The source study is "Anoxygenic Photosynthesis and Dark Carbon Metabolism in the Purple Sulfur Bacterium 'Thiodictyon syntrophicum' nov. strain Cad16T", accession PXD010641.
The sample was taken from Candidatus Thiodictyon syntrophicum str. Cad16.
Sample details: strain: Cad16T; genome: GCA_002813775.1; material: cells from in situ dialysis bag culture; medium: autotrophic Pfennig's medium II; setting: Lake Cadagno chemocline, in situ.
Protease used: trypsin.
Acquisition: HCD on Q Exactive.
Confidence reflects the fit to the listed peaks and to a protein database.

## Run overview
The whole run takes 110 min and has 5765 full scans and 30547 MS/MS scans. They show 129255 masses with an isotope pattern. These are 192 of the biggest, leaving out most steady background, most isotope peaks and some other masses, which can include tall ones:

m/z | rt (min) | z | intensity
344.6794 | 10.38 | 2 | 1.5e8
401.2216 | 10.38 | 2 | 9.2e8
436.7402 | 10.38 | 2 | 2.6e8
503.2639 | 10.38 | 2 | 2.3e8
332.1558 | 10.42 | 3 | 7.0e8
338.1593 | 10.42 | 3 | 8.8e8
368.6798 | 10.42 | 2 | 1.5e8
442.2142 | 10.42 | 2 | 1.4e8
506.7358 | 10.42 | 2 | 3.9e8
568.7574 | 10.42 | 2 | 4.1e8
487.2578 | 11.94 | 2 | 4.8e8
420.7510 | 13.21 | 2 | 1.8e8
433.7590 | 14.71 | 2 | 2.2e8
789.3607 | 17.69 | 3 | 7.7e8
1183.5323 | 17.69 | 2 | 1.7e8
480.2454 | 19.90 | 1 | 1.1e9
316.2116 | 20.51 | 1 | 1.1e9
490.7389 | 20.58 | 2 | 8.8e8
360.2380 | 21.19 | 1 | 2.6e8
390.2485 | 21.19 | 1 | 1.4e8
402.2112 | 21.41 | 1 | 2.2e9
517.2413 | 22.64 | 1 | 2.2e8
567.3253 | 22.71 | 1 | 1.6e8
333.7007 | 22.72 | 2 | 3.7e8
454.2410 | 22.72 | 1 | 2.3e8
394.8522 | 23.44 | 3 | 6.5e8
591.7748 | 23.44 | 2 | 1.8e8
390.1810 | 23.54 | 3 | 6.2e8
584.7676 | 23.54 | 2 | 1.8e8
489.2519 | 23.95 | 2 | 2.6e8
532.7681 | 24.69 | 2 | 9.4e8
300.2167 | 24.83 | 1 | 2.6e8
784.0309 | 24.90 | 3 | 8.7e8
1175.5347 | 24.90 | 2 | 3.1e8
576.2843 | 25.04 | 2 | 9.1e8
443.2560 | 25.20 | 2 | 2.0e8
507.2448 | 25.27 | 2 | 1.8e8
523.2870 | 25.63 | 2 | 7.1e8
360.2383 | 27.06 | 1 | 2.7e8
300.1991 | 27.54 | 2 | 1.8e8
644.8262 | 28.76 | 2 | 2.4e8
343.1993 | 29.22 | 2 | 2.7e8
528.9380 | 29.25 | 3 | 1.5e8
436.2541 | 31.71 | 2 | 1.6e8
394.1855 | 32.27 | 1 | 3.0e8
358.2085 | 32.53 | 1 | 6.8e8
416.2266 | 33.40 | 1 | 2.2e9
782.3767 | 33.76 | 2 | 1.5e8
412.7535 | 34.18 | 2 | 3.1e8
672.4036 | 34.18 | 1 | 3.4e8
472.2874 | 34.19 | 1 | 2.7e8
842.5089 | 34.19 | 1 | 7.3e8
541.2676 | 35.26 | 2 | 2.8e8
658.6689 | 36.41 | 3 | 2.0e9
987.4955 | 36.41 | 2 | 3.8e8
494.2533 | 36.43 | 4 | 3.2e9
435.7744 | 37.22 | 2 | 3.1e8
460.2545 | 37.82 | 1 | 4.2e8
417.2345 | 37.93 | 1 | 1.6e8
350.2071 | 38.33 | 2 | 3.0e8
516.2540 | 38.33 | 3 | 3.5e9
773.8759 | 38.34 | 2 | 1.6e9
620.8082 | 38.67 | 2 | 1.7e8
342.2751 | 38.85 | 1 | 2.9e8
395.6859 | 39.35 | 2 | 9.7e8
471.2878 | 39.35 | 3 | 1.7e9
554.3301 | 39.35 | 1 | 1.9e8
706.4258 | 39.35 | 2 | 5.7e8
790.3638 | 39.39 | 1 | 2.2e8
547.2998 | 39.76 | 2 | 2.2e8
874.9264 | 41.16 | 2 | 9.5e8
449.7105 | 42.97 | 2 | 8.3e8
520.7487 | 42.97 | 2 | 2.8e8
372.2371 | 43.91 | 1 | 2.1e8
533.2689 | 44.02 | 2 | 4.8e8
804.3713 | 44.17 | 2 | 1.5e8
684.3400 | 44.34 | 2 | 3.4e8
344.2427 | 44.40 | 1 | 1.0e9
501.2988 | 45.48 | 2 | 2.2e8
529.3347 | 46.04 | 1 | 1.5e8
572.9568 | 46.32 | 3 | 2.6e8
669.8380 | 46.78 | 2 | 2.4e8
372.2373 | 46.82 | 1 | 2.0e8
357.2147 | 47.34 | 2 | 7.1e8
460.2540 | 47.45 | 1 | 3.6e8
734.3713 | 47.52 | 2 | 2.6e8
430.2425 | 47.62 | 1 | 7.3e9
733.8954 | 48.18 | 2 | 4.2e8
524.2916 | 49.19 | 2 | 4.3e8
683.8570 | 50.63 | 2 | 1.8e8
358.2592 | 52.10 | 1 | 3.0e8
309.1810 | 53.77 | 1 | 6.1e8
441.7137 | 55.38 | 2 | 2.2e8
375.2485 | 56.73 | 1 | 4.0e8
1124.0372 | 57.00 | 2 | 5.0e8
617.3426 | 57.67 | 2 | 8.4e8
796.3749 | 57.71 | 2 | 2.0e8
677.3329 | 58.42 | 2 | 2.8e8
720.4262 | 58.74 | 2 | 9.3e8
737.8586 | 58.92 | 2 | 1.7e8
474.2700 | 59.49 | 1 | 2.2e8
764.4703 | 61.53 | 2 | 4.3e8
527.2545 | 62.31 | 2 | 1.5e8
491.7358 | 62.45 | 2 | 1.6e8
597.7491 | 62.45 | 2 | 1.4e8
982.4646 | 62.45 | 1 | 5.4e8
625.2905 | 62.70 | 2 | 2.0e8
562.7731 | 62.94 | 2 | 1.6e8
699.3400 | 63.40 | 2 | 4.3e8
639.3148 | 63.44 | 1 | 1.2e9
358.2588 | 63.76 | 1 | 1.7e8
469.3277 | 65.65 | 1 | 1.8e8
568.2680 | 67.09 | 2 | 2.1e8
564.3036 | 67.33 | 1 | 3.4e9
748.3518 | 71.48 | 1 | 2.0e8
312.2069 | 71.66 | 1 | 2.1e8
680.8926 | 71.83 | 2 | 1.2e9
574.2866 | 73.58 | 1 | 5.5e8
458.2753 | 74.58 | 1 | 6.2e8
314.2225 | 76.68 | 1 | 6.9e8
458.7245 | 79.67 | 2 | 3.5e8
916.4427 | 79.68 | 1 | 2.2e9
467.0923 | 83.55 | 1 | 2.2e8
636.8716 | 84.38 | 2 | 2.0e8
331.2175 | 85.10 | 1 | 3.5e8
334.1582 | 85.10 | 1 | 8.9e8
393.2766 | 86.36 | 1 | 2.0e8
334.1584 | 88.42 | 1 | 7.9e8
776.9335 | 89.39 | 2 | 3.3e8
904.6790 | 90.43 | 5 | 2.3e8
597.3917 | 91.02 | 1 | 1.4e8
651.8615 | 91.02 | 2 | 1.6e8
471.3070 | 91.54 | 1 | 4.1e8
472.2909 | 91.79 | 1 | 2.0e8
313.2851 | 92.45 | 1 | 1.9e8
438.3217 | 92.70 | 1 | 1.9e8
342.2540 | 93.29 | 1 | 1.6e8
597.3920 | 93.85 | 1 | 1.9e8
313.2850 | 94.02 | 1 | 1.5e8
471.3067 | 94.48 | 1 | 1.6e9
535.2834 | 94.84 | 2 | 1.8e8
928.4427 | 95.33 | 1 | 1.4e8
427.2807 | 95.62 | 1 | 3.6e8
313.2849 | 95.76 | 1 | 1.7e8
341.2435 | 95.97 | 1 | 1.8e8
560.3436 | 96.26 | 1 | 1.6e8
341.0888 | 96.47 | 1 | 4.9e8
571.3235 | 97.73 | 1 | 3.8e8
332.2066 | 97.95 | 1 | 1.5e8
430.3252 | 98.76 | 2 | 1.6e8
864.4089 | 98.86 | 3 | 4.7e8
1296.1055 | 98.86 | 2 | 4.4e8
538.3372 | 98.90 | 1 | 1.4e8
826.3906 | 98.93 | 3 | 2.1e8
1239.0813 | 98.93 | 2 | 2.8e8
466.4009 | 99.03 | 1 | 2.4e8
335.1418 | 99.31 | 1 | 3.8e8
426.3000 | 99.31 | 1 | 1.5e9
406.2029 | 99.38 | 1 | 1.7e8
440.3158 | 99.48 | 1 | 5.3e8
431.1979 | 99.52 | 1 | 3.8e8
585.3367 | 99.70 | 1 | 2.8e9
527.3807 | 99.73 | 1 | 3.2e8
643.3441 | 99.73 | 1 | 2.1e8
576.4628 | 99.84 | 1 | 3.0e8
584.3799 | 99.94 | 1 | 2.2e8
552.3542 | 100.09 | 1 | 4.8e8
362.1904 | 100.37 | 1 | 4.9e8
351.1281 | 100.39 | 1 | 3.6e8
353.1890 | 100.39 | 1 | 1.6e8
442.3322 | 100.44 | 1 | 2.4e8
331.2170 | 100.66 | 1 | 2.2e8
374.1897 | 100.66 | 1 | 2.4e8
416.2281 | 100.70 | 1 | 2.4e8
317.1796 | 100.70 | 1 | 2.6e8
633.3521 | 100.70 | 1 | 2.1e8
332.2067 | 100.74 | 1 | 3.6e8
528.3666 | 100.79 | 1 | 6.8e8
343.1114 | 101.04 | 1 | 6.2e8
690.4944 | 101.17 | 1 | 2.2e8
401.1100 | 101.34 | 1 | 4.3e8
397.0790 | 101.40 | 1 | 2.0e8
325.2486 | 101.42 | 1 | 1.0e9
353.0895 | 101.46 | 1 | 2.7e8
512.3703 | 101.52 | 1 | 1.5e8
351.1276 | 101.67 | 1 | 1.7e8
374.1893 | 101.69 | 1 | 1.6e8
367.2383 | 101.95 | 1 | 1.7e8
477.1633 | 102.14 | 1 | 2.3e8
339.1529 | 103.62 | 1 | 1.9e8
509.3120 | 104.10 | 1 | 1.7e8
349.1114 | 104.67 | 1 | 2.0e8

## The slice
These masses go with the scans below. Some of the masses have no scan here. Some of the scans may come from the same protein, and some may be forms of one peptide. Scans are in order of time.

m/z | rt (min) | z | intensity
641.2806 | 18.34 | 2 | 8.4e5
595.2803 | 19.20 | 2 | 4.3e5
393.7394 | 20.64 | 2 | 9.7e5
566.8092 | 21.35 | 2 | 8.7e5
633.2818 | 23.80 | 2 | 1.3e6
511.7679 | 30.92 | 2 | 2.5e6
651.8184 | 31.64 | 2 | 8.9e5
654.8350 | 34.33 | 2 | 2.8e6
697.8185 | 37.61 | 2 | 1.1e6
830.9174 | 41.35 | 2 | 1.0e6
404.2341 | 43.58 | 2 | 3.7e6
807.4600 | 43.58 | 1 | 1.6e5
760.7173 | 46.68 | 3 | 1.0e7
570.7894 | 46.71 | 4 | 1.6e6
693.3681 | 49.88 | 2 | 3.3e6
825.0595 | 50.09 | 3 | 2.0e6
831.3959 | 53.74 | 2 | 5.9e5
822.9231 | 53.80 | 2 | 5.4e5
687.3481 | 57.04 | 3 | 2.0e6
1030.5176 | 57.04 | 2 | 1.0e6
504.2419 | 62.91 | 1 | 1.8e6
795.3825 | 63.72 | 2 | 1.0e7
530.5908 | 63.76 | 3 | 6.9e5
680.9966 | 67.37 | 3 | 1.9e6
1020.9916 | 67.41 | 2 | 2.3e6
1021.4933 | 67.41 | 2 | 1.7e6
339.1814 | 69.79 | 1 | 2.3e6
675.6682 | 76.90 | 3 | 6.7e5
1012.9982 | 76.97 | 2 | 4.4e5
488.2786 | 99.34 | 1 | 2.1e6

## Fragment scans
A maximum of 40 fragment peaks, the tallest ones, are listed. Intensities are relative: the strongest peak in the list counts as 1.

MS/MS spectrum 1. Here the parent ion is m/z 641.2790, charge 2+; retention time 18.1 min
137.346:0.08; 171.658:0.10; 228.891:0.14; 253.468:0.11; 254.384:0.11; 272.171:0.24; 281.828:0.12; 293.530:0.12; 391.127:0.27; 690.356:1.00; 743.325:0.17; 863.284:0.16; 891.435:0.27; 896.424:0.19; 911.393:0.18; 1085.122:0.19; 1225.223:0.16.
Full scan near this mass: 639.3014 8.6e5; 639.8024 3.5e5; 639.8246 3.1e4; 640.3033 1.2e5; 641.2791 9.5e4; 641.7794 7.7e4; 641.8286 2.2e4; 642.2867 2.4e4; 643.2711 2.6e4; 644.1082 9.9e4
Identified fragments:
272.171: y2
391.127: b3
690.356: y6
891.435: y8
Assignment: M(ox)DQSNPYASPR
Probability correct: 90%
Alternative assignments: none
Source protein: DUF805 domain-containing protein (THSYN_12980, A0A2K8U8B3, Candidatus Thiodictyon)

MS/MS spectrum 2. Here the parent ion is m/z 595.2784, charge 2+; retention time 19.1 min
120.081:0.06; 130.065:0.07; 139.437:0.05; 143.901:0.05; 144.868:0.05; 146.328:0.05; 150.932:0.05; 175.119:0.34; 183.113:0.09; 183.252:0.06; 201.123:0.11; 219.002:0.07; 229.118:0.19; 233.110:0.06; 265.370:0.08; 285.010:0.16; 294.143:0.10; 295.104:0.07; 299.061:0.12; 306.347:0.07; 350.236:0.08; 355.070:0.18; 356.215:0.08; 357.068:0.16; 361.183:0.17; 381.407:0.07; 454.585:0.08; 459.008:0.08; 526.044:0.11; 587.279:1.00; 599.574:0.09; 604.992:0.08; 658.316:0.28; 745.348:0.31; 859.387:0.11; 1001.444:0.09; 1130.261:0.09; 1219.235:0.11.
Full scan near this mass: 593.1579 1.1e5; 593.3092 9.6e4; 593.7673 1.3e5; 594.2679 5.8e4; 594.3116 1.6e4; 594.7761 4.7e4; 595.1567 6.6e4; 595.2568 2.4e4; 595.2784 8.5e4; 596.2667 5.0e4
Identified fragments:
175.119: y1
201.123: a2
229.118: b2
294.143: y5++
361.183: y3
587.279: y5
658.316: y6
745.348: y7
859.387: y8
Assignment: LDTNSAPEADR as its M+1 isotope
Probability correct: 99%
Alternative assignments: none
Source protein: Anti-sigma factor antagonist (THSYN_30390, A0A2K8UJ64, Candidatus Thiodictyon)

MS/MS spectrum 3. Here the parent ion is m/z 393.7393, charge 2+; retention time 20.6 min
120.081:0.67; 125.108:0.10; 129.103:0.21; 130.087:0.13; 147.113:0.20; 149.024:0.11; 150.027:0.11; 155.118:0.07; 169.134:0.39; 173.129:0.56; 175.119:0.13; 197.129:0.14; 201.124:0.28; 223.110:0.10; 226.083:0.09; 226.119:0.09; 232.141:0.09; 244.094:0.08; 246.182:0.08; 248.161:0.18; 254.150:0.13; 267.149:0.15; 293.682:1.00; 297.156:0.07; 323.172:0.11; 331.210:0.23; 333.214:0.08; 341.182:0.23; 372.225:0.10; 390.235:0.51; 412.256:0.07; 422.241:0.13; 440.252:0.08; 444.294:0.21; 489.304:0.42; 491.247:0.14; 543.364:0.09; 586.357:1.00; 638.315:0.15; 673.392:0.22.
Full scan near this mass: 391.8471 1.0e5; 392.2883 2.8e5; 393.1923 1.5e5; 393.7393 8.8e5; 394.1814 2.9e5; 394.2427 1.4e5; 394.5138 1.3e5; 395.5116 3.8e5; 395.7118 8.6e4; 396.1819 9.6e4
Identified fragments:
129.103: y1-H2O
130.087: y1-NH3
147.113: y1
169.134: internal-PV-CO
173.129: a2
197.129: internal-PV
201.124: b2
246.182: y2
254.150: internal-PVG
293.682: y6++
333.214: y3
341.182: internal-SPVG
372.225: y4-H2O
390.235: y4
440.252: internal-PVGSV
489.304: y5
586.357: y6
673.392: y7
Assignment: LSPVGSVK
Probability correct: 99%
Alternative assignments: none
Source protein: Uncharacterized protein (THSYN_27170, A0A2K8UFD2, Candidatus Thiodictyon)

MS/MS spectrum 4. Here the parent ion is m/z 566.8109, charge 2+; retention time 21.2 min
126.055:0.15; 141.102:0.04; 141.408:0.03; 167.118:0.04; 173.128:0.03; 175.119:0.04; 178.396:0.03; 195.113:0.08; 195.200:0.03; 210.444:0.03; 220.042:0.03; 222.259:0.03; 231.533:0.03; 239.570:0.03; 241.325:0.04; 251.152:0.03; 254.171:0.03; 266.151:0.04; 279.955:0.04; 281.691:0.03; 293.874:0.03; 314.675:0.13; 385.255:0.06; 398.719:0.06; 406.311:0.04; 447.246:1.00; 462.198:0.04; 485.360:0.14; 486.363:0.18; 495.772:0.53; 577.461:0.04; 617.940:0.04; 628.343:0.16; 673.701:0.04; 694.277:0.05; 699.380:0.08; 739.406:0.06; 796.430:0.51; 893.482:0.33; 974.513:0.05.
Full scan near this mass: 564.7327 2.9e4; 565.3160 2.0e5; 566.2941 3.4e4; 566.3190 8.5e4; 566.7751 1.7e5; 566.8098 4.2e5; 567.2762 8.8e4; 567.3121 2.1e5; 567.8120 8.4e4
Identified fragments:
167.118: internal-PP-CO
175.119: y1
195.113: internal-PP
266.151: internal-APP
314.675: y5++
398.719: y7++
447.246: y8++
495.772: y9++
628.343: y5
699.380: y6
796.430: y7
893.482: y8
Assignment: AAPPPAPVQER
Probability correct: 95%
Alternative assignments: none
Source protein: Uncharacterized protein (THSYN_27170, A0A2K8UFD2, Candidatus Thiodictyon)

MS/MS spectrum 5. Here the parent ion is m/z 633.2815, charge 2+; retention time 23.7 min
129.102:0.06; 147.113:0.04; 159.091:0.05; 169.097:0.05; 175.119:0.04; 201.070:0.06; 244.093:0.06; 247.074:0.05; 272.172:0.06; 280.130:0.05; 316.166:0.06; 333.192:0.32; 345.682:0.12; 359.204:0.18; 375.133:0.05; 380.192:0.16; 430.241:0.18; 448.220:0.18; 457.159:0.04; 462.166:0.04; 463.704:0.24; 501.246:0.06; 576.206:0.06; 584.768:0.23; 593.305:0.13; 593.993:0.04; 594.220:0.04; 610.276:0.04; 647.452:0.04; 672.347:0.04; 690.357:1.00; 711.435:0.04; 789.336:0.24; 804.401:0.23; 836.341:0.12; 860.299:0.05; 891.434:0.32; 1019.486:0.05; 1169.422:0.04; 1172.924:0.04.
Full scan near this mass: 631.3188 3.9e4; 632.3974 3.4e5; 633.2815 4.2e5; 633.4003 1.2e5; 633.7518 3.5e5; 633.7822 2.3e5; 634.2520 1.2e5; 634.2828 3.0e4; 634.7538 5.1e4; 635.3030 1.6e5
Compared with scan 1, this peptide measures about 15.99 Da lighter. Recurring here: scan 1's y2, y6 and y8. Shifted by that mass: scan 1's b3 to 375.133.
Identified fragments:
175.119: y1
244.093: internal-DQ
247.074: b2
272.172: y2
345.682: y6++
359.204: y3
375.133: b3
430.241: y4
462.166: b4
501.246: y9-H2O++
576.206: b5
593.305: y5
672.347: y6-H2O
690.357: y6
804.401: y7
891.434: y8
1019.486: y9
Assignment: MDQSNPYASPR
Probability correct: 99%
Alternative assignments: none
Source protein: DUF805 domain-containing protein (THSYN_12980, A0A2K8U8B3, Candidatus Thiodictyon)

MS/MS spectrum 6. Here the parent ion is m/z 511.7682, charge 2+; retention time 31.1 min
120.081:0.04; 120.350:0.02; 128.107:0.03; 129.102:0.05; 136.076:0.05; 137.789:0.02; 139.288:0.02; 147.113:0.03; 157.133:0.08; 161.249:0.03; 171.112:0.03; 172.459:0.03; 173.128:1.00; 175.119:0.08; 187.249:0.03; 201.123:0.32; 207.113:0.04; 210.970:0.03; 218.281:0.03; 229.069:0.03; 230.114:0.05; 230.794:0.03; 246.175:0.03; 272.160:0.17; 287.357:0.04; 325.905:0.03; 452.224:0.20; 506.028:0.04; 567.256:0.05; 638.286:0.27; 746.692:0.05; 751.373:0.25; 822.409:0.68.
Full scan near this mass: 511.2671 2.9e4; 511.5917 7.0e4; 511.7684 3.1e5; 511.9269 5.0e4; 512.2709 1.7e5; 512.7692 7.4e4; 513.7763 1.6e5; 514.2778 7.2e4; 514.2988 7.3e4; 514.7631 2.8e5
Identified fragments:
136.076: Y immonium
171.112: internal-VA
173.128: a2
175.119: y1
201.123: b2
272.160: b3
452.224: y3
567.256: y4
638.286: y5
751.373: y6
822.409: y7
Assignment: TVALADNYR
Probability correct: 99%
Alternative assignments: none
Source protein: Uncharacterized protein (THSYN_07190, A0A2K8U5C5, Candidatus Thiodictyon)

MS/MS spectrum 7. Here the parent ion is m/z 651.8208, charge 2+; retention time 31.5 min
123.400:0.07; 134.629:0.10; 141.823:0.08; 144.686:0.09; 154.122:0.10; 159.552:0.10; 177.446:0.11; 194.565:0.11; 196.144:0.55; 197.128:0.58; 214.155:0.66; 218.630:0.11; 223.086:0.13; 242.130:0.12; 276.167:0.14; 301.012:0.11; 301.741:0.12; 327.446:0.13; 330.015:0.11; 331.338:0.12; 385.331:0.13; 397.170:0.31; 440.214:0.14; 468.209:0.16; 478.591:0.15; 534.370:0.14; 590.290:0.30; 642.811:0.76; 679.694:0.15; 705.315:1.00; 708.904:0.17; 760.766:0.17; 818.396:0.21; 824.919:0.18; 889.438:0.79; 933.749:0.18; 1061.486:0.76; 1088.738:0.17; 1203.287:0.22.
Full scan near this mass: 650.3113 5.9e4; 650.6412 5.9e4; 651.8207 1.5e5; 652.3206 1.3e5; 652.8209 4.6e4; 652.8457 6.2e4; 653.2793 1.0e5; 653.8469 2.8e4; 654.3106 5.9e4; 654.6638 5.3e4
Identified fragments:
214.155: a2
276.167: y2
397.170: b4-NH3
468.209: b5-NH3
590.290: y5
642.811: p-H2O++
705.315: y6
818.396: y7
889.438: y8
1061.486: y10
Assignment: QIGDAIDQGETR
Probability correct: 99%
Alternative assignments: none
Source protein: Anti-sigma factor antagonist (THSYN_30390, A0A2K8UJ64, Candidatus Thiodictyon)

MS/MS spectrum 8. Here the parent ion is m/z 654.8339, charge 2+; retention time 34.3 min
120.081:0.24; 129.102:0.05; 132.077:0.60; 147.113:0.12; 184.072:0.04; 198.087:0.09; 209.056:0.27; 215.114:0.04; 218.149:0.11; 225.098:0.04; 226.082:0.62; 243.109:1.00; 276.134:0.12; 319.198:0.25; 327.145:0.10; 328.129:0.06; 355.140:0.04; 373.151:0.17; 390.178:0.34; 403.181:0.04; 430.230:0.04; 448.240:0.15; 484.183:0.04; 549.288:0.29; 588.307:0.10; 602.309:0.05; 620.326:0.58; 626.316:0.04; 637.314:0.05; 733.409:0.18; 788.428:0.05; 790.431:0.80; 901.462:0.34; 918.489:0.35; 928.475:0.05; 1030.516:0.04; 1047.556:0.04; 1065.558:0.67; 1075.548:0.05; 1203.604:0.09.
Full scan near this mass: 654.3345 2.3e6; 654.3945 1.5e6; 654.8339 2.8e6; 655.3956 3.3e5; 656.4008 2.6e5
Identified fragments:
120.081: F immonium
129.102: y1-H2O
147.113: y1
215.114: a2
218.149: y2
225.098: b2-H2O
226.082: b2-NH3
243.109: b2
276.134: internal-QF
319.198: y3
373.151: b3-NH3
390.178: b3
403.181: internal-ATET
430.230: y4-H2O
448.240: y4
549.288: y5
588.307: y11-H2O++
602.309: y6-H2O
620.326: y6
733.409: y7
790.431: y8
901.462: y9-NH3
918.489: y9
1047.556: y10-H2O
1065.558: y10
Assignment: NQFQGIATETAK as its M+1 isotope
Probability correct: 99%
Alternative assignments: none
Source protein: Uncharacterized protein (THSYN_07190, A0A2K8U5C5, Candidatus Thiodictyon)

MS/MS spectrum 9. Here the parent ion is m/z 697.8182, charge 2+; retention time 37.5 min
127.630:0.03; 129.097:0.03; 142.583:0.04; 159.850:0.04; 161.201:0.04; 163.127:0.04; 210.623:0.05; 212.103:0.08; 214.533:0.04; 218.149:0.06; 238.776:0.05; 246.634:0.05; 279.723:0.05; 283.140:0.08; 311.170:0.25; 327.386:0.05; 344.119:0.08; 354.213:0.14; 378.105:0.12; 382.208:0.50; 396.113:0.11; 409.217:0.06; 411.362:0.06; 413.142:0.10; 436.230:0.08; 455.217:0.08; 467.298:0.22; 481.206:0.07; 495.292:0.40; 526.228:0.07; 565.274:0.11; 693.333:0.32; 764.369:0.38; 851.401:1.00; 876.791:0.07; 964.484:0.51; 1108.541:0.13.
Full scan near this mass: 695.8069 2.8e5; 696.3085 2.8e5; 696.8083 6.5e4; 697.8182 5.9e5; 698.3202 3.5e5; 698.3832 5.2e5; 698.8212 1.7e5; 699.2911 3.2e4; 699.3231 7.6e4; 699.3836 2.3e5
Identified fragments:
344.119: b4
413.142: b5-H2O
436.230: y3
526.228: b6-H2O
565.274: y4
693.333: y5
764.369: y6
851.401: y7
964.484: y8
1108.541: y10
Assignment: DGNGSISAQEFNR
Probability correct: 99%
Alternative assignments: none
Source protein: EF-hand domain-containing protein (THSYN_18745, A0A2K8UB38, Candidatus Thiodictyon)

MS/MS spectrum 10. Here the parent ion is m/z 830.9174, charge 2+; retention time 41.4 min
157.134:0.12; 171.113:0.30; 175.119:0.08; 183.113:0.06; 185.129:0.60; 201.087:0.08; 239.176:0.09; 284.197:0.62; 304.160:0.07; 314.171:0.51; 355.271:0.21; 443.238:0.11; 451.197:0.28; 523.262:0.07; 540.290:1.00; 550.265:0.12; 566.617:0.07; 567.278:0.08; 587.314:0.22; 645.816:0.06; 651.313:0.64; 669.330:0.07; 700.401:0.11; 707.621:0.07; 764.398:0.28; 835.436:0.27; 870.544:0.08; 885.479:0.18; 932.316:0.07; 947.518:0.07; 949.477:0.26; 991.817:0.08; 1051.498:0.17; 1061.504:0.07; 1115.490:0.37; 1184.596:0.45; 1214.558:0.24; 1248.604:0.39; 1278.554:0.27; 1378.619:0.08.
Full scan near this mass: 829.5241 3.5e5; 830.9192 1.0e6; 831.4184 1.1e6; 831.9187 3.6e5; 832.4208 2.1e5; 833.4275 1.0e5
Identified fragments:
157.134: a2
175.119: y1
185.129: b2
201.087: internal-AE
304.160: y2
314.171: b3
451.197: y3
550.265: y4
567.278: b6-NH3
587.314: y5-CH4SO
651.313: y5
700.401: y6-CH4SO
764.398: y6
835.436: y7
885.479: y8-CH4SO
949.477: y8
1184.596: y11-CH4SO
1248.604: y11
Assignment: LAEVGNQNAITVM(ox)ER
Probability correct: 99%
Alternative assignments: none
Source protein: Uncharacterized protein (THSYN_07190, A0A2K8U5C5, Candidatus Thiodictyon)
Another precursor seems to contribute: VALVYGQM(ox)NEPPGNR (2+, m/z 830.91): b2 171.113, b3 284.197, y4 443.238, y5 540.290, y6 669.330, y10 1115.490, y11 1278.554

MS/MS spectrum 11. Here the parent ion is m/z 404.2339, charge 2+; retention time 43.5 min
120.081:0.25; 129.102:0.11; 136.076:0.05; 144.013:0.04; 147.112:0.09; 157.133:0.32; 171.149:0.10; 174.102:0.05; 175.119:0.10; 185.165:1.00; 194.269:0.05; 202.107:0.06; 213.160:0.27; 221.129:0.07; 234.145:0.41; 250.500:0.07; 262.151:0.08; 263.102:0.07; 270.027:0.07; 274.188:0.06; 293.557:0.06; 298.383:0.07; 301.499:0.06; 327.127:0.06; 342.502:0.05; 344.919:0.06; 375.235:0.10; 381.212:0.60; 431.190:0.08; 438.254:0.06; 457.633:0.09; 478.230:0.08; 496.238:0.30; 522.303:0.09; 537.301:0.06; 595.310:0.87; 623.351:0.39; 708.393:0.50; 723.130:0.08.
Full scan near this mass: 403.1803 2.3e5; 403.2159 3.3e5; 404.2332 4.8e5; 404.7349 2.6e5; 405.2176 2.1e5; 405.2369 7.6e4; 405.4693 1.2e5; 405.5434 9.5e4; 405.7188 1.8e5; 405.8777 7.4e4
Identified fragments:
120.081: F immonium
129.102: y1-H2O
147.112: y1
185.165: a2
213.160: b2
234.145: y2
263.102: internal-DF
381.212: y3
478.230: y4-H2O
496.238: y4
595.310: y5
708.393: y6
Assignment: VLVDFSK
Probability correct: 99%
Alternative assignments: none
Source protein: Anti-sigma factor antagonist (THSYN_30390, A0A2K8UJ64, Candidatus Thiodictyon)

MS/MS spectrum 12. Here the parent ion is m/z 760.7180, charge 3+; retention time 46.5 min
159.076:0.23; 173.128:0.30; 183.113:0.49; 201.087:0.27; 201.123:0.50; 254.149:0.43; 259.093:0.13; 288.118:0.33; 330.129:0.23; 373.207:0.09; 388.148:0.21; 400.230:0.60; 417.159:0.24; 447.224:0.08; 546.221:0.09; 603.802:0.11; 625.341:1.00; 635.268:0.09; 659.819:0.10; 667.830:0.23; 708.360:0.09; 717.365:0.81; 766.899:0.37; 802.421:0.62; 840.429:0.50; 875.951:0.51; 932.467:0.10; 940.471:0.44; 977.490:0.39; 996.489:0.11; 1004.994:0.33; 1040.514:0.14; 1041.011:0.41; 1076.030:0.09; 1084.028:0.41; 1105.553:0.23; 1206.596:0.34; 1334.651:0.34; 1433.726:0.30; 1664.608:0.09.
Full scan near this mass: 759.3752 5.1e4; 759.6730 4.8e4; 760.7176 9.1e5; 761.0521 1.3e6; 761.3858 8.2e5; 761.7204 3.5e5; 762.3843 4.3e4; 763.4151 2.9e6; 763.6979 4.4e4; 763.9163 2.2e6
Identified fragments:
159.076: internal-SA
173.128: a2
183.113: b2-H2O
201.087: internal-AE
201.123: b2
254.149: b3-H2O
259.093: internal-EE
288.118: internal-SAE
330.129: internal-AEE
400.230: y3
417.159: internal-SAEE
447.224: internal-EFAV
603.802: y10++
625.341: y5
667.830: y11++
708.360: y12-H2O++
717.365: y12++
766.899: y13++
802.421: y14++
840.429: y7
875.951: y15++
940.471: y16++
977.490: y8
996.489: y17-NH3++
1004.994: y17++
1040.514: y18++
1084.028: y19++
1105.553: y9
1206.596: y10
1334.651: y11
1433.726: y12
Assignment: ISAEEFAVVQTQHSQPQPQR
Probability correct: 99%
Alternative assignments: none
Source protein: EF-hand domain-containing protein (THSYN_18745, A0A2K8UB38, Candidatus Thiodictyon)

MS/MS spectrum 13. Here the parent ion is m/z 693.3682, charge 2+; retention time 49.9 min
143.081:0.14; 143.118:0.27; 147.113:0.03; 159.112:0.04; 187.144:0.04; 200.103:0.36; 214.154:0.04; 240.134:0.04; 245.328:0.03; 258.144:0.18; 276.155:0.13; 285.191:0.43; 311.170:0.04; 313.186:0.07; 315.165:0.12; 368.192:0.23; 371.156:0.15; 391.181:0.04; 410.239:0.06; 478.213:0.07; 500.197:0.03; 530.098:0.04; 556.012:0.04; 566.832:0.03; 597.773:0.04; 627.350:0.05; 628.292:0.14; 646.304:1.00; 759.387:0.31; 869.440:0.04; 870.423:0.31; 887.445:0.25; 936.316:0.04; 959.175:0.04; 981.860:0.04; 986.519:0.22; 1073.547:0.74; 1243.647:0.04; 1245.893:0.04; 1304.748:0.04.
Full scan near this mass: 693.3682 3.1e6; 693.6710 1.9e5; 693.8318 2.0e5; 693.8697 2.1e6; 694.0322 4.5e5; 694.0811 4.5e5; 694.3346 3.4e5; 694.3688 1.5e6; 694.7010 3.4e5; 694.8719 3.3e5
Identified fragments:
143.081: b2
147.113: y1
200.103: b3
258.144: y2-H2O
276.155: y2
285.191: a4
313.186: b4
315.165: internal-SVQ
371.156: internal-PASD
391.181: y3
410.239: internal-QLPA
478.213: y4
500.197: internal-PASDE
627.350: b7
628.292: y6-H2O
646.304: y6
759.387: y7
869.440: y8-H2O
870.423: y8-NH3
887.445: y8
986.519: y9
1073.547: y10
1243.647: y12
Assignment: AAGISVQLPASDEK
Probability correct: 99%
Alternative assignments: none
Source protein: Uncharacterized protein (THSYN_07190, A0A2K8U5C5, Candidatus Thiodictyon)

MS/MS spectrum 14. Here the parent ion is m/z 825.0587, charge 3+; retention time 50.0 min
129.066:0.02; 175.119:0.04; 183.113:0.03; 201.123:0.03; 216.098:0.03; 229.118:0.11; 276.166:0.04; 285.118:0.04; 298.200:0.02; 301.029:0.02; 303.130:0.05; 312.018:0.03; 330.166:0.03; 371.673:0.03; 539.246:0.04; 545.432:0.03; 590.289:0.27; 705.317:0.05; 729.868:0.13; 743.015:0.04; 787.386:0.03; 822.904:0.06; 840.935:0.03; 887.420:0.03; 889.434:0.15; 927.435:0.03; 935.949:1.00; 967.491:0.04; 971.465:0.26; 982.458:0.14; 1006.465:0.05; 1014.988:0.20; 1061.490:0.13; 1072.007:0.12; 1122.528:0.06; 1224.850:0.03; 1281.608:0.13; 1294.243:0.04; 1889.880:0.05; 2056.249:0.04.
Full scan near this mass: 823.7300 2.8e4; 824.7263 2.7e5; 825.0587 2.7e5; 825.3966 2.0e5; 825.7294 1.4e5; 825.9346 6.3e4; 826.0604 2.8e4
Identified fragments:
175.119: y1
201.123: a2
216.098: internal-TN
229.118: b2
276.166: y2
285.118: internal-TNS-H2O
303.130: internal-TNS
330.166: b3
590.289: y5
705.317: y6
729.868: y13++
787.386: y14++
822.904: y15++
887.420: y16++
889.434: y8
927.435: y17-NH3++
935.949: y17++
971.465: y18++
1006.465: y19-NH3++
1014.988: y19++
1061.490: y10
1072.007: y20++
1122.528: y21++
Assignment: LDTNSAPEADRQIGDAIDQGETR as its M+1 isotope
Probability correct: 99%
Alternative assignments: none
Source protein: Anti-sigma factor antagonist (THSYN_30390, A0A2K8UJ64, Candidatus Thiodictyon)

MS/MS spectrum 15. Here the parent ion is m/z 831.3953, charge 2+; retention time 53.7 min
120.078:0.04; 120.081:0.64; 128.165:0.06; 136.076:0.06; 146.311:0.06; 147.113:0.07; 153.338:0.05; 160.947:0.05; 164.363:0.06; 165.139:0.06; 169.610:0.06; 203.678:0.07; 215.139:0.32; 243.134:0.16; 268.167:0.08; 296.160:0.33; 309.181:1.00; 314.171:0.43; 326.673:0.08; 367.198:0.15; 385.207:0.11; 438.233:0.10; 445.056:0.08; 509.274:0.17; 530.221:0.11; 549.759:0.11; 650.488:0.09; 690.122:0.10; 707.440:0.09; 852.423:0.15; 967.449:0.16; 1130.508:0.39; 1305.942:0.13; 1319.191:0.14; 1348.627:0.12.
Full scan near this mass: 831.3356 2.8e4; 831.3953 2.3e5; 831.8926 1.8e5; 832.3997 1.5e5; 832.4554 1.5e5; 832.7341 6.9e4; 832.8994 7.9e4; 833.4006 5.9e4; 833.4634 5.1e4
Identified fragments:
120.081: F immonium
136.076: Y immonium
147.113: y1
215.139: a2
243.134: b2
296.160: b3-H2O
314.171: b3
367.198: b4-H2O
385.207: b4
438.233: y3
509.274: y4
852.423: y7
967.449: y8
1130.508: y9
1348.627: y11
Assignment: ELAAFYDSQQAQYK
Probability correct: 99%
Alternative assignments: none
Source protein: Uncharacterized protein (THSYN_07190, A0A2K8U5C5, Candidatus Thiodictyon)

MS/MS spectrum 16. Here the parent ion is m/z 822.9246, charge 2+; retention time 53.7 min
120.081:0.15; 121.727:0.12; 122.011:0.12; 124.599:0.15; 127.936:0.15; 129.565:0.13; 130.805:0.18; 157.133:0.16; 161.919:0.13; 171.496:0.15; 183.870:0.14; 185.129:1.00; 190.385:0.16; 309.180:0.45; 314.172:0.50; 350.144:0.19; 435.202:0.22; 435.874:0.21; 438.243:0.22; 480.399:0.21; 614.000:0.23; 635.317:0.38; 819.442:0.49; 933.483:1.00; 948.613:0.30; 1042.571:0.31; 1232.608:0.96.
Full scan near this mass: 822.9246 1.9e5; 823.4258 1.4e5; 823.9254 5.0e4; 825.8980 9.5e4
Compared with scan 10, this peptide measures about 15.99 Da lighter. Recurring here: that scan's b2 and b3. Shifted by that mass: that scan's y3 to 435.202, y5 to 635.317, y7 to 819.442, y8 to 933.483, y11 to 1232.608.
Identified fragments:
157.133: a2
185.129: b2
314.172: b3
435.202: y3
635.317: y5
819.442: y7
933.483: y8
1232.608: y11
Assignment: LAEVGNQNAITVMER
Probability correct: 99%
Alternative assignments: none
Source protein: Uncharacterized protein (THSYN_07190, A0A2K8U5C5, Candidatus Thiodictyon)

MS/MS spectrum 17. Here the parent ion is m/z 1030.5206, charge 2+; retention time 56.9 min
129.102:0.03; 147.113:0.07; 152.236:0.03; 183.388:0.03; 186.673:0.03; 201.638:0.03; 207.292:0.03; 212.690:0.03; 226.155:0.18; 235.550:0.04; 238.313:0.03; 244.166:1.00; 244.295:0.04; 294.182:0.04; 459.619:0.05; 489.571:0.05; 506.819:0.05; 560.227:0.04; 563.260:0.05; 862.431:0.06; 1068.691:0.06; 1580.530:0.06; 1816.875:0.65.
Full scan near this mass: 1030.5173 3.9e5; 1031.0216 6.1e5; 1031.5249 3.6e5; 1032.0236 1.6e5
Identified fragments:
129.102: y1-H2O
147.113: y1
226.155: y2-H2O
244.166: y2
862.431: y8
1816.875: b18
Assignment: SDLTRPAGTALDTTGPFDPK
Probability correct: 60%
Alternative assignments: something unlisted (prob. 40%)
Source protein: DUF805 domain-containing protein (THSYN_12980, A0A2K8U8B3, Candidatus Thiodictyon), if the peptide is right

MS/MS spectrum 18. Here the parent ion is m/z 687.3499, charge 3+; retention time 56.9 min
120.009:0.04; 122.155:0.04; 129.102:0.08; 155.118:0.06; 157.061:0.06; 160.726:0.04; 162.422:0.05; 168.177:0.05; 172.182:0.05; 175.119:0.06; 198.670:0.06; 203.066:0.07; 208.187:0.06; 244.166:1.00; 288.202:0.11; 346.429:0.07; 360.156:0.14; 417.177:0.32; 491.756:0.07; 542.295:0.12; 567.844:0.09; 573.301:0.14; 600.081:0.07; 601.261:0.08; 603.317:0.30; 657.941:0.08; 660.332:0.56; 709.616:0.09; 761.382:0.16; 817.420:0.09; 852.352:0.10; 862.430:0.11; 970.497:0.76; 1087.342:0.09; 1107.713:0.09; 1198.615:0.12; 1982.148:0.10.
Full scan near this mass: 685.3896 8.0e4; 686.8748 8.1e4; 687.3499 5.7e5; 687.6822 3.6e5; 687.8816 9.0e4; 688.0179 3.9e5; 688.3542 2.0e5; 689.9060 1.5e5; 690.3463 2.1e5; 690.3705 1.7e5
Identified fragments:
129.102: y1-H2O
203.066: b2
244.166: y2
360.156: internal-PFD
417.177: internal-GPFD
542.295: b11++
573.301: b5
603.317: y5
660.332: y6
761.382: y7
862.430: y8
970.497: b10
1198.615: b12
Assignment: SDLTRPAGTALDTTGPFDPK
Probability correct: 90%
Alternative assignments: none
Source protein: DUF805 domain-containing protein (THSYN_12980, A0A2K8U8B3, Candidatus Thiodictyon)

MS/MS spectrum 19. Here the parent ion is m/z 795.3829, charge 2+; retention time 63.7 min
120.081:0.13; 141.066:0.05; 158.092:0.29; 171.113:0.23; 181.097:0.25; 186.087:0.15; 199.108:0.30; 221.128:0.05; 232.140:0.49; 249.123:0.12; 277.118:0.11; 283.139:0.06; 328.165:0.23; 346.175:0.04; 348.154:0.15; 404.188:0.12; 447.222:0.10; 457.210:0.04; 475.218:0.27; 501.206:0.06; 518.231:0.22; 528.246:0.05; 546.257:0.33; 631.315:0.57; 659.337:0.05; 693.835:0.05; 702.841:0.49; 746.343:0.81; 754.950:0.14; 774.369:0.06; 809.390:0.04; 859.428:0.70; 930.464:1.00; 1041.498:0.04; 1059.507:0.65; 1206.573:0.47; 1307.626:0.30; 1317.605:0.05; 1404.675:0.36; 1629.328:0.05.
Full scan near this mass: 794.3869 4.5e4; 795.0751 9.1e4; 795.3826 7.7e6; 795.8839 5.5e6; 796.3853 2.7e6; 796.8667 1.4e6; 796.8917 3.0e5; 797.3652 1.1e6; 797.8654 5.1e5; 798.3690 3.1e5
Identified fragments:
120.081: F immonium
158.092: a2
171.113: internal-PT-CO
181.097: internal-PT-H2O
186.087: b2
199.108: internal-PT
221.128: internal-TF-CO
232.140: y2
249.123: internal-TF
277.118: internal-FE
283.139: b3
328.165: internal-PTF-H2O
346.175: internal-PTF
348.154: internal-FEA
404.188: y4
475.218: internal-PTFE
501.206: y5-NH3
518.231: y5
546.257: internal-PTFEA
631.315: y6
659.337: internal-PTFEAI
693.835: y13-H2O++
702.841: y13++
746.343: y7
859.428: y8
930.464: y9
1041.498: y10-H2O
1059.507: y10
1206.573: y11
1307.626: y12
1404.675: y13
Assignment: NAPTFEAIDLNGDGR
Probability correct: 99%
Alternative assignments: none
Source protein: EF-hand domain-containing protein (THSYN_18745, A0A2K8UB38, Candidatus Thiodictyon)

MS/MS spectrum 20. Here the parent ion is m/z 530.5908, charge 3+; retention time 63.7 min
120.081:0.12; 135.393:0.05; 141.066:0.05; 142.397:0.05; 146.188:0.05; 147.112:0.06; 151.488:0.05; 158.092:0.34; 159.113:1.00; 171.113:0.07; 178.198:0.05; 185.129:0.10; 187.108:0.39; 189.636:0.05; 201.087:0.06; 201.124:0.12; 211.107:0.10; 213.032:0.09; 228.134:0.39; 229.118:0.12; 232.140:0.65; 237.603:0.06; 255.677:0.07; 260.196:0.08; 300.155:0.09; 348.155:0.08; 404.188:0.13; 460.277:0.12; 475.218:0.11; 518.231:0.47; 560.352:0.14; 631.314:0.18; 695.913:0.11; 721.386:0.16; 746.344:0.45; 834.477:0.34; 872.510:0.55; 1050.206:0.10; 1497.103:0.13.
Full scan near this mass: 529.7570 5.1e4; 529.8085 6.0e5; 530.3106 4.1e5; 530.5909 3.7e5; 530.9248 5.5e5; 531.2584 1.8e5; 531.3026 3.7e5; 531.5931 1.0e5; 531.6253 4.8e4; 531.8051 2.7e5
Same neutral mass as scan 19, in a different charge state and at about the same time. The peaks in common include that scan's y2, y4, y5, y6 and y7.
Identified fragments:
120.081: F immonium
158.092: a2
232.140: y2
300.155: internal-AID
348.155: internal-FEA
404.188: y4
475.218: internal-PTFE
518.231: y5
631.314: y6
746.344: y7
Assignment: NAPTFEAIDLNGDGR
Probability correct: 90%
Alternative assignments: none
Source protein: EF-hand domain-containing protein (THSYN_18745, A0A2K8UB38, Candidatus Thiodictyon)

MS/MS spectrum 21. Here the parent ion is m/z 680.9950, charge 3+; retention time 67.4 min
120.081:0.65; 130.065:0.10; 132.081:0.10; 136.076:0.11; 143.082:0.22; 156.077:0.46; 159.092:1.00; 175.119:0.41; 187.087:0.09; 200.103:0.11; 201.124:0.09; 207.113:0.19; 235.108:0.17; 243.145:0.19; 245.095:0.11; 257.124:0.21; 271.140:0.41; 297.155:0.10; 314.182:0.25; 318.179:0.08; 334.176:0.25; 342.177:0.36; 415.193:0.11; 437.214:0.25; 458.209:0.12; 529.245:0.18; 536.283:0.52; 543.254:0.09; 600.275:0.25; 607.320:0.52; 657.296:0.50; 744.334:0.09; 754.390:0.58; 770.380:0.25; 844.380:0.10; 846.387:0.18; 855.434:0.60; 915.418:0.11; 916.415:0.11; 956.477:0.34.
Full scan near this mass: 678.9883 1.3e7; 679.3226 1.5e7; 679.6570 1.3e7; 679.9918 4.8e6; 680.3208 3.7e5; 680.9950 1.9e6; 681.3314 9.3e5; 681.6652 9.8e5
Identified fragments:
120.081: F immonium
143.082: b2
175.119: y1
200.103: internal-AAG
243.145: a4
245.095: internal-PM(ox)
271.140: b4
297.155: internal-AGAP
314.182: a5
318.179: internal-FAV
342.177: b5
437.214: y3
458.209: internal-PM(ox)GGV
529.245: internal-PM(ox)GGVA
536.283: y4
607.320: y5
754.390: y6
855.434: y7
956.477: y8
Assignment: AAAGAPM(ox)GGVANTTTFAVFDR
Probability correct: 90%
Alternative assignments: none
Source protein: EF-hand domain-containing protein (THSYN_18745, A0A2K8UB38, Candidatus Thiodictyon)

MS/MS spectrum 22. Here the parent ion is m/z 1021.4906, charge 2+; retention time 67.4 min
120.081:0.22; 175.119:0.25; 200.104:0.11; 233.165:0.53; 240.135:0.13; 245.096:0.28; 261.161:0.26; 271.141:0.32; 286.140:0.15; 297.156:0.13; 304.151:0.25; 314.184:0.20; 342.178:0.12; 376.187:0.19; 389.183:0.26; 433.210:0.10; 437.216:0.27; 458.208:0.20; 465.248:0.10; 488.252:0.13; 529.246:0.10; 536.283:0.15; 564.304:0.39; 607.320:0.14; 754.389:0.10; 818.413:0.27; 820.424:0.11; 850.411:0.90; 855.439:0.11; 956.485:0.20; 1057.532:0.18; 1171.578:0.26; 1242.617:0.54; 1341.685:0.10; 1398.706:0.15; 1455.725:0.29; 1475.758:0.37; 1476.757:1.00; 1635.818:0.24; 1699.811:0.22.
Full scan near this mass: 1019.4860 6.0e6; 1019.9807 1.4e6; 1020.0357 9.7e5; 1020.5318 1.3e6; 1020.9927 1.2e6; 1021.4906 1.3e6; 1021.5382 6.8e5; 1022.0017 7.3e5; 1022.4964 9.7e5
Identified fragments:
120.081: F immonium
175.119: y1
200.104: internal-AAG
245.096: internal-PM(ox)
271.141: b4
286.140: internal-TTT-H2O
297.156: internal-AGAP
304.151: internal-TTT
314.184: a5
342.178: b5
433.210: internal-AVFD
437.216: y3
458.208: internal-PM(ox)GGV
465.248: internal-FAVF
529.246: internal-PM(ox)GGVA
536.283: y4
607.320: y5
754.389: y6
818.413: y16-CH4SO++
850.411: y16++
855.439: y7
956.485: y8
1057.532: y9
1171.578: y10
1242.617: y11
1341.685: y12
1398.706: y13
1455.725: y14
1635.818: y16-CH4SO
1699.811: y16
Assignment: AAAGAPM(ox)GGVANTTTFAVFDR as its M+1 isotope
Probability correct: 90%
Alternative assignments: none
Source protein: EF-hand domain-containing protein (THSYN_18745, A0A2K8UB38, Candidatus Thiodictyon)

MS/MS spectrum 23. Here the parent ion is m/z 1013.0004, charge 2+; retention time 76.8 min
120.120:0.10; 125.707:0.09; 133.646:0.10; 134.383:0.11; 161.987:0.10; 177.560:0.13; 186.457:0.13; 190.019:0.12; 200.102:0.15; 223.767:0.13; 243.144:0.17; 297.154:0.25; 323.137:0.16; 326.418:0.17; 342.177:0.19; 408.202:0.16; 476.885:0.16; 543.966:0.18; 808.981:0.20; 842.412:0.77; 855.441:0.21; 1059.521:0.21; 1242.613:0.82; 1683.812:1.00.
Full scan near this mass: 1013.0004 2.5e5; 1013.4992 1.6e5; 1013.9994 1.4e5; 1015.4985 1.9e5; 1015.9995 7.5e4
Identified fragments:
200.102: internal-AAG
297.154: internal-AGAP
342.177: b5
842.412: y16++
855.441: y7
1242.613: y11
1683.812: y16
Assignment: AAAGAPMGGVANTTTFAVFDR
Probability correct: 60%
Alternative assignments: something unlisted (prob. 40%)
Source protein: EF-hand domain-containing protein (THSYN_18745, A0A2K8UB38, Candidatus Thiodictyon), if the peptide is right

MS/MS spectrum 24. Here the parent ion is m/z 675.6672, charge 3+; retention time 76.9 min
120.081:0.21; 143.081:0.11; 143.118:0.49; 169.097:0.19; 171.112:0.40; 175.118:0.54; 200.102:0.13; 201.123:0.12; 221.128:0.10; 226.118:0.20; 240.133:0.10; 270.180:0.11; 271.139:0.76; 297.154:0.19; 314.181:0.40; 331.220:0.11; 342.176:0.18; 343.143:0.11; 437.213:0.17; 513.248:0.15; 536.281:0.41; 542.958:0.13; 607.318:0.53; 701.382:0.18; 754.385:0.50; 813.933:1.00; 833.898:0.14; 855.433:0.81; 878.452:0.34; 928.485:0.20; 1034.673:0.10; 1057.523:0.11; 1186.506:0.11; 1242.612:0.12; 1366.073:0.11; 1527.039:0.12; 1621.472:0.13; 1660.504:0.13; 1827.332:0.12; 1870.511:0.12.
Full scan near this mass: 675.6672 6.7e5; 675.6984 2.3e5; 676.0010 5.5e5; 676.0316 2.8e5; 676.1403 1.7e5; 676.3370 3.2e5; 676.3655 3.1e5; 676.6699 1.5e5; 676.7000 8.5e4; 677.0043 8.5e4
Relative to scan 21, this peptide measures about 15.98 Da lighter. The peaks in common include that scan's b4, b5, y1, y3, y4, y5, y6 and y7.
Identified fragments:
120.081: F immonium
143.081: b2
143.118: internal-VA-CO
169.097: internal-AP
171.112: internal-VA
175.118: y1
200.102: internal-AAG
226.118: internal-GAP
271.139: b4
297.154: internal-AGAP
314.181: a5
342.176: b5
343.143: internal-PMGG
437.213: y3
513.248: internal-PMGGVA
536.281: y4
607.318: y5
754.385: y6
833.898: y16-NH3++
855.433: y7
1057.523: y9
1242.612: y11
Assignment: AAAGAPMGGVANTTTFAVFDR
Probability correct: 98%
Alternative assignments: none
Source protein: EF-hand domain-containing protein (THSYN_18745, A0A2K8UB38, Candidatus Thiodictyon)

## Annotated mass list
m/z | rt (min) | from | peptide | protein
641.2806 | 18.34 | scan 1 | M(ox)DQSNPYASPR | DUF805 domain-containing protein (A0A2K8U8B3)
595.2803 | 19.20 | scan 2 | LDTNSAPEADR as its M+1 isotope | Anti-sigma factor antagonist (A0A2K8UJ64)
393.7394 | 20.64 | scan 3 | LSPVGSVK | Uncharacterized protein (A0A2K8UFD2)
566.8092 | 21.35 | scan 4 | AAPPPAPVQER | Uncharacterized protein (A0A2K8UFD2)
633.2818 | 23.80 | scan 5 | MDQSNPYASPR | DUF805 domain-containing protein (A0A2K8U8B3)
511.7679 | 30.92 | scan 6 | TVALADNYR | Uncharacterized protein (A0A2K8U5C5)
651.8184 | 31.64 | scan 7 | QIGDAIDQGETR | Anti-sigma factor antagonist (A0A2K8UJ64)
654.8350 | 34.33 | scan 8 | NQFQGIATETAK as its M+1 isotope | Uncharacterized protein (A0A2K8U5C5)
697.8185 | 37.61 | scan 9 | DGNGSISAQEFNR | EF-hand domain-containing protein (A0A2K8UB38)
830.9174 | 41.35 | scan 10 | LAEVGNQNAITVM(ox)ER | Uncharacterized protein (A0A2K8U5C5)
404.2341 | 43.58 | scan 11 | VLVDFSK | Anti-sigma factor antagonist (A0A2K8UJ64)
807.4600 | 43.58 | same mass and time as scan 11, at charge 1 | VLVDFSK | Anti-sigma factor antagonist (A0A2K8UJ64)
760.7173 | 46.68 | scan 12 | ISAEEFAVVQTQHSQPQPQR | EF-hand domain-containing protein (A0A2K8UB38)
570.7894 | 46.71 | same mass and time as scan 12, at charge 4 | ISAEEFAVVQTQHSQPQPQR | EF-hand domain-containing protein (A0A2K8UB38)
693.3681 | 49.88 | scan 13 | AAGISVQLPASDEK | Uncharacterized protein (A0A2K8U5C5)
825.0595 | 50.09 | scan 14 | LDTNSAPEADRQIGDAIDQGETR as its M+1 isotope | Anti-sigma factor antagonist (A0A2K8UJ64)
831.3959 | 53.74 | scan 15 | ELAAFYDSQQAQYK | Uncharacterized protein (A0A2K8U5C5)
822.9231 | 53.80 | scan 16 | LAEVGNQNAITVMER | Uncharacterized protein (A0A2K8U5C5)
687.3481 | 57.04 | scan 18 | SDLTRPAGTALDTTGPFDPK | DUF805 domain-containing protein (A0A2K8U8B3)
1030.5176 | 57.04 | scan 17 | SDLTRPAGTALDTTGPFDPK (uncertain) | DUF805 domain-containing protein (A0A2K8U8B3), if the peptide is right
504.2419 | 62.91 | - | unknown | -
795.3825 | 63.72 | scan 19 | NAPTFEAIDLNGDGR | EF-hand domain-containing protein (A0A2K8UB38)
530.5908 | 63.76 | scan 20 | NAPTFEAIDLNGDGR | EF-hand domain-containing protein (A0A2K8UB38)
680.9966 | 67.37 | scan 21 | AAAGAPM(ox)GGVANTTTFAVFDR | EF-hand domain-containing protein (A0A2K8UB38)
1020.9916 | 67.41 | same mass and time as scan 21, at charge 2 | AAAGAPM(ox)GGVANTTTFAVFDR | EF-hand domain-containing protein (A0A2K8UB38)
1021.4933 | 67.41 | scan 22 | AAAGAPM(ox)GGVANTTTFAVFDR as its M+1 isotope | EF-hand domain-containing protein (A0A2K8UB38)
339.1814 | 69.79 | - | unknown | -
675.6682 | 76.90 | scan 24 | AAAGAPMGGVANTTTFAVFDR | EF-hand domain-containing protein (A0A2K8UB38)
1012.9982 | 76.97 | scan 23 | AAAGAPMGGVANTTTFAVFDR (uncertain) | EF-hand domain-containing protein (A0A2K8UB38), if the peptide is right
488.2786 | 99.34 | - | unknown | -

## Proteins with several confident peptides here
- Scans 1, 5 and 18: 2 peptides of DUF805 domain-containing protein (THSYN_12980, A0A2K8U8B3, Candidatus Thiodictyon). These scans cover residues 1-31 of its 192 residues. Scan 17 may belong here too.
- Scans 2, 7, 11 and 14: 4 peptides of Anti-sigma factor antagonist (THSYN_30390, A0A2K8UJ64, Candidatus Thiodictyon). These scans cover residues 20-49 of its 112 residues.
- Scans 3 and 4: 2 peptides of Uncharacterized protein (THSYN_27170, A0A2K8UFD2, Candidatus Thiodictyon). These scans cover residues 54-61 and 153-163 of its 244 residues.
- Scans 6, 8, 10, 13, 15 and 16: 5 peptides of Uncharacterized protein (THSYN_07190, A0A2K8U5C5, Candidatus Thiodictyon). These scans cover residues 25-47, 54-80 and 83-96 of its 98 residues.
- Scans 9, 12, 19, 20, 21, 22 and 24: 4 peptides of EF-hand domain-containing protein (THSYN_18745, A0A2K8UB38, Candidatus Thiodictyon). These scans cover residues 44-56, 66-86 and 174-208 of its 208 residues. Scan 23 may belong here too.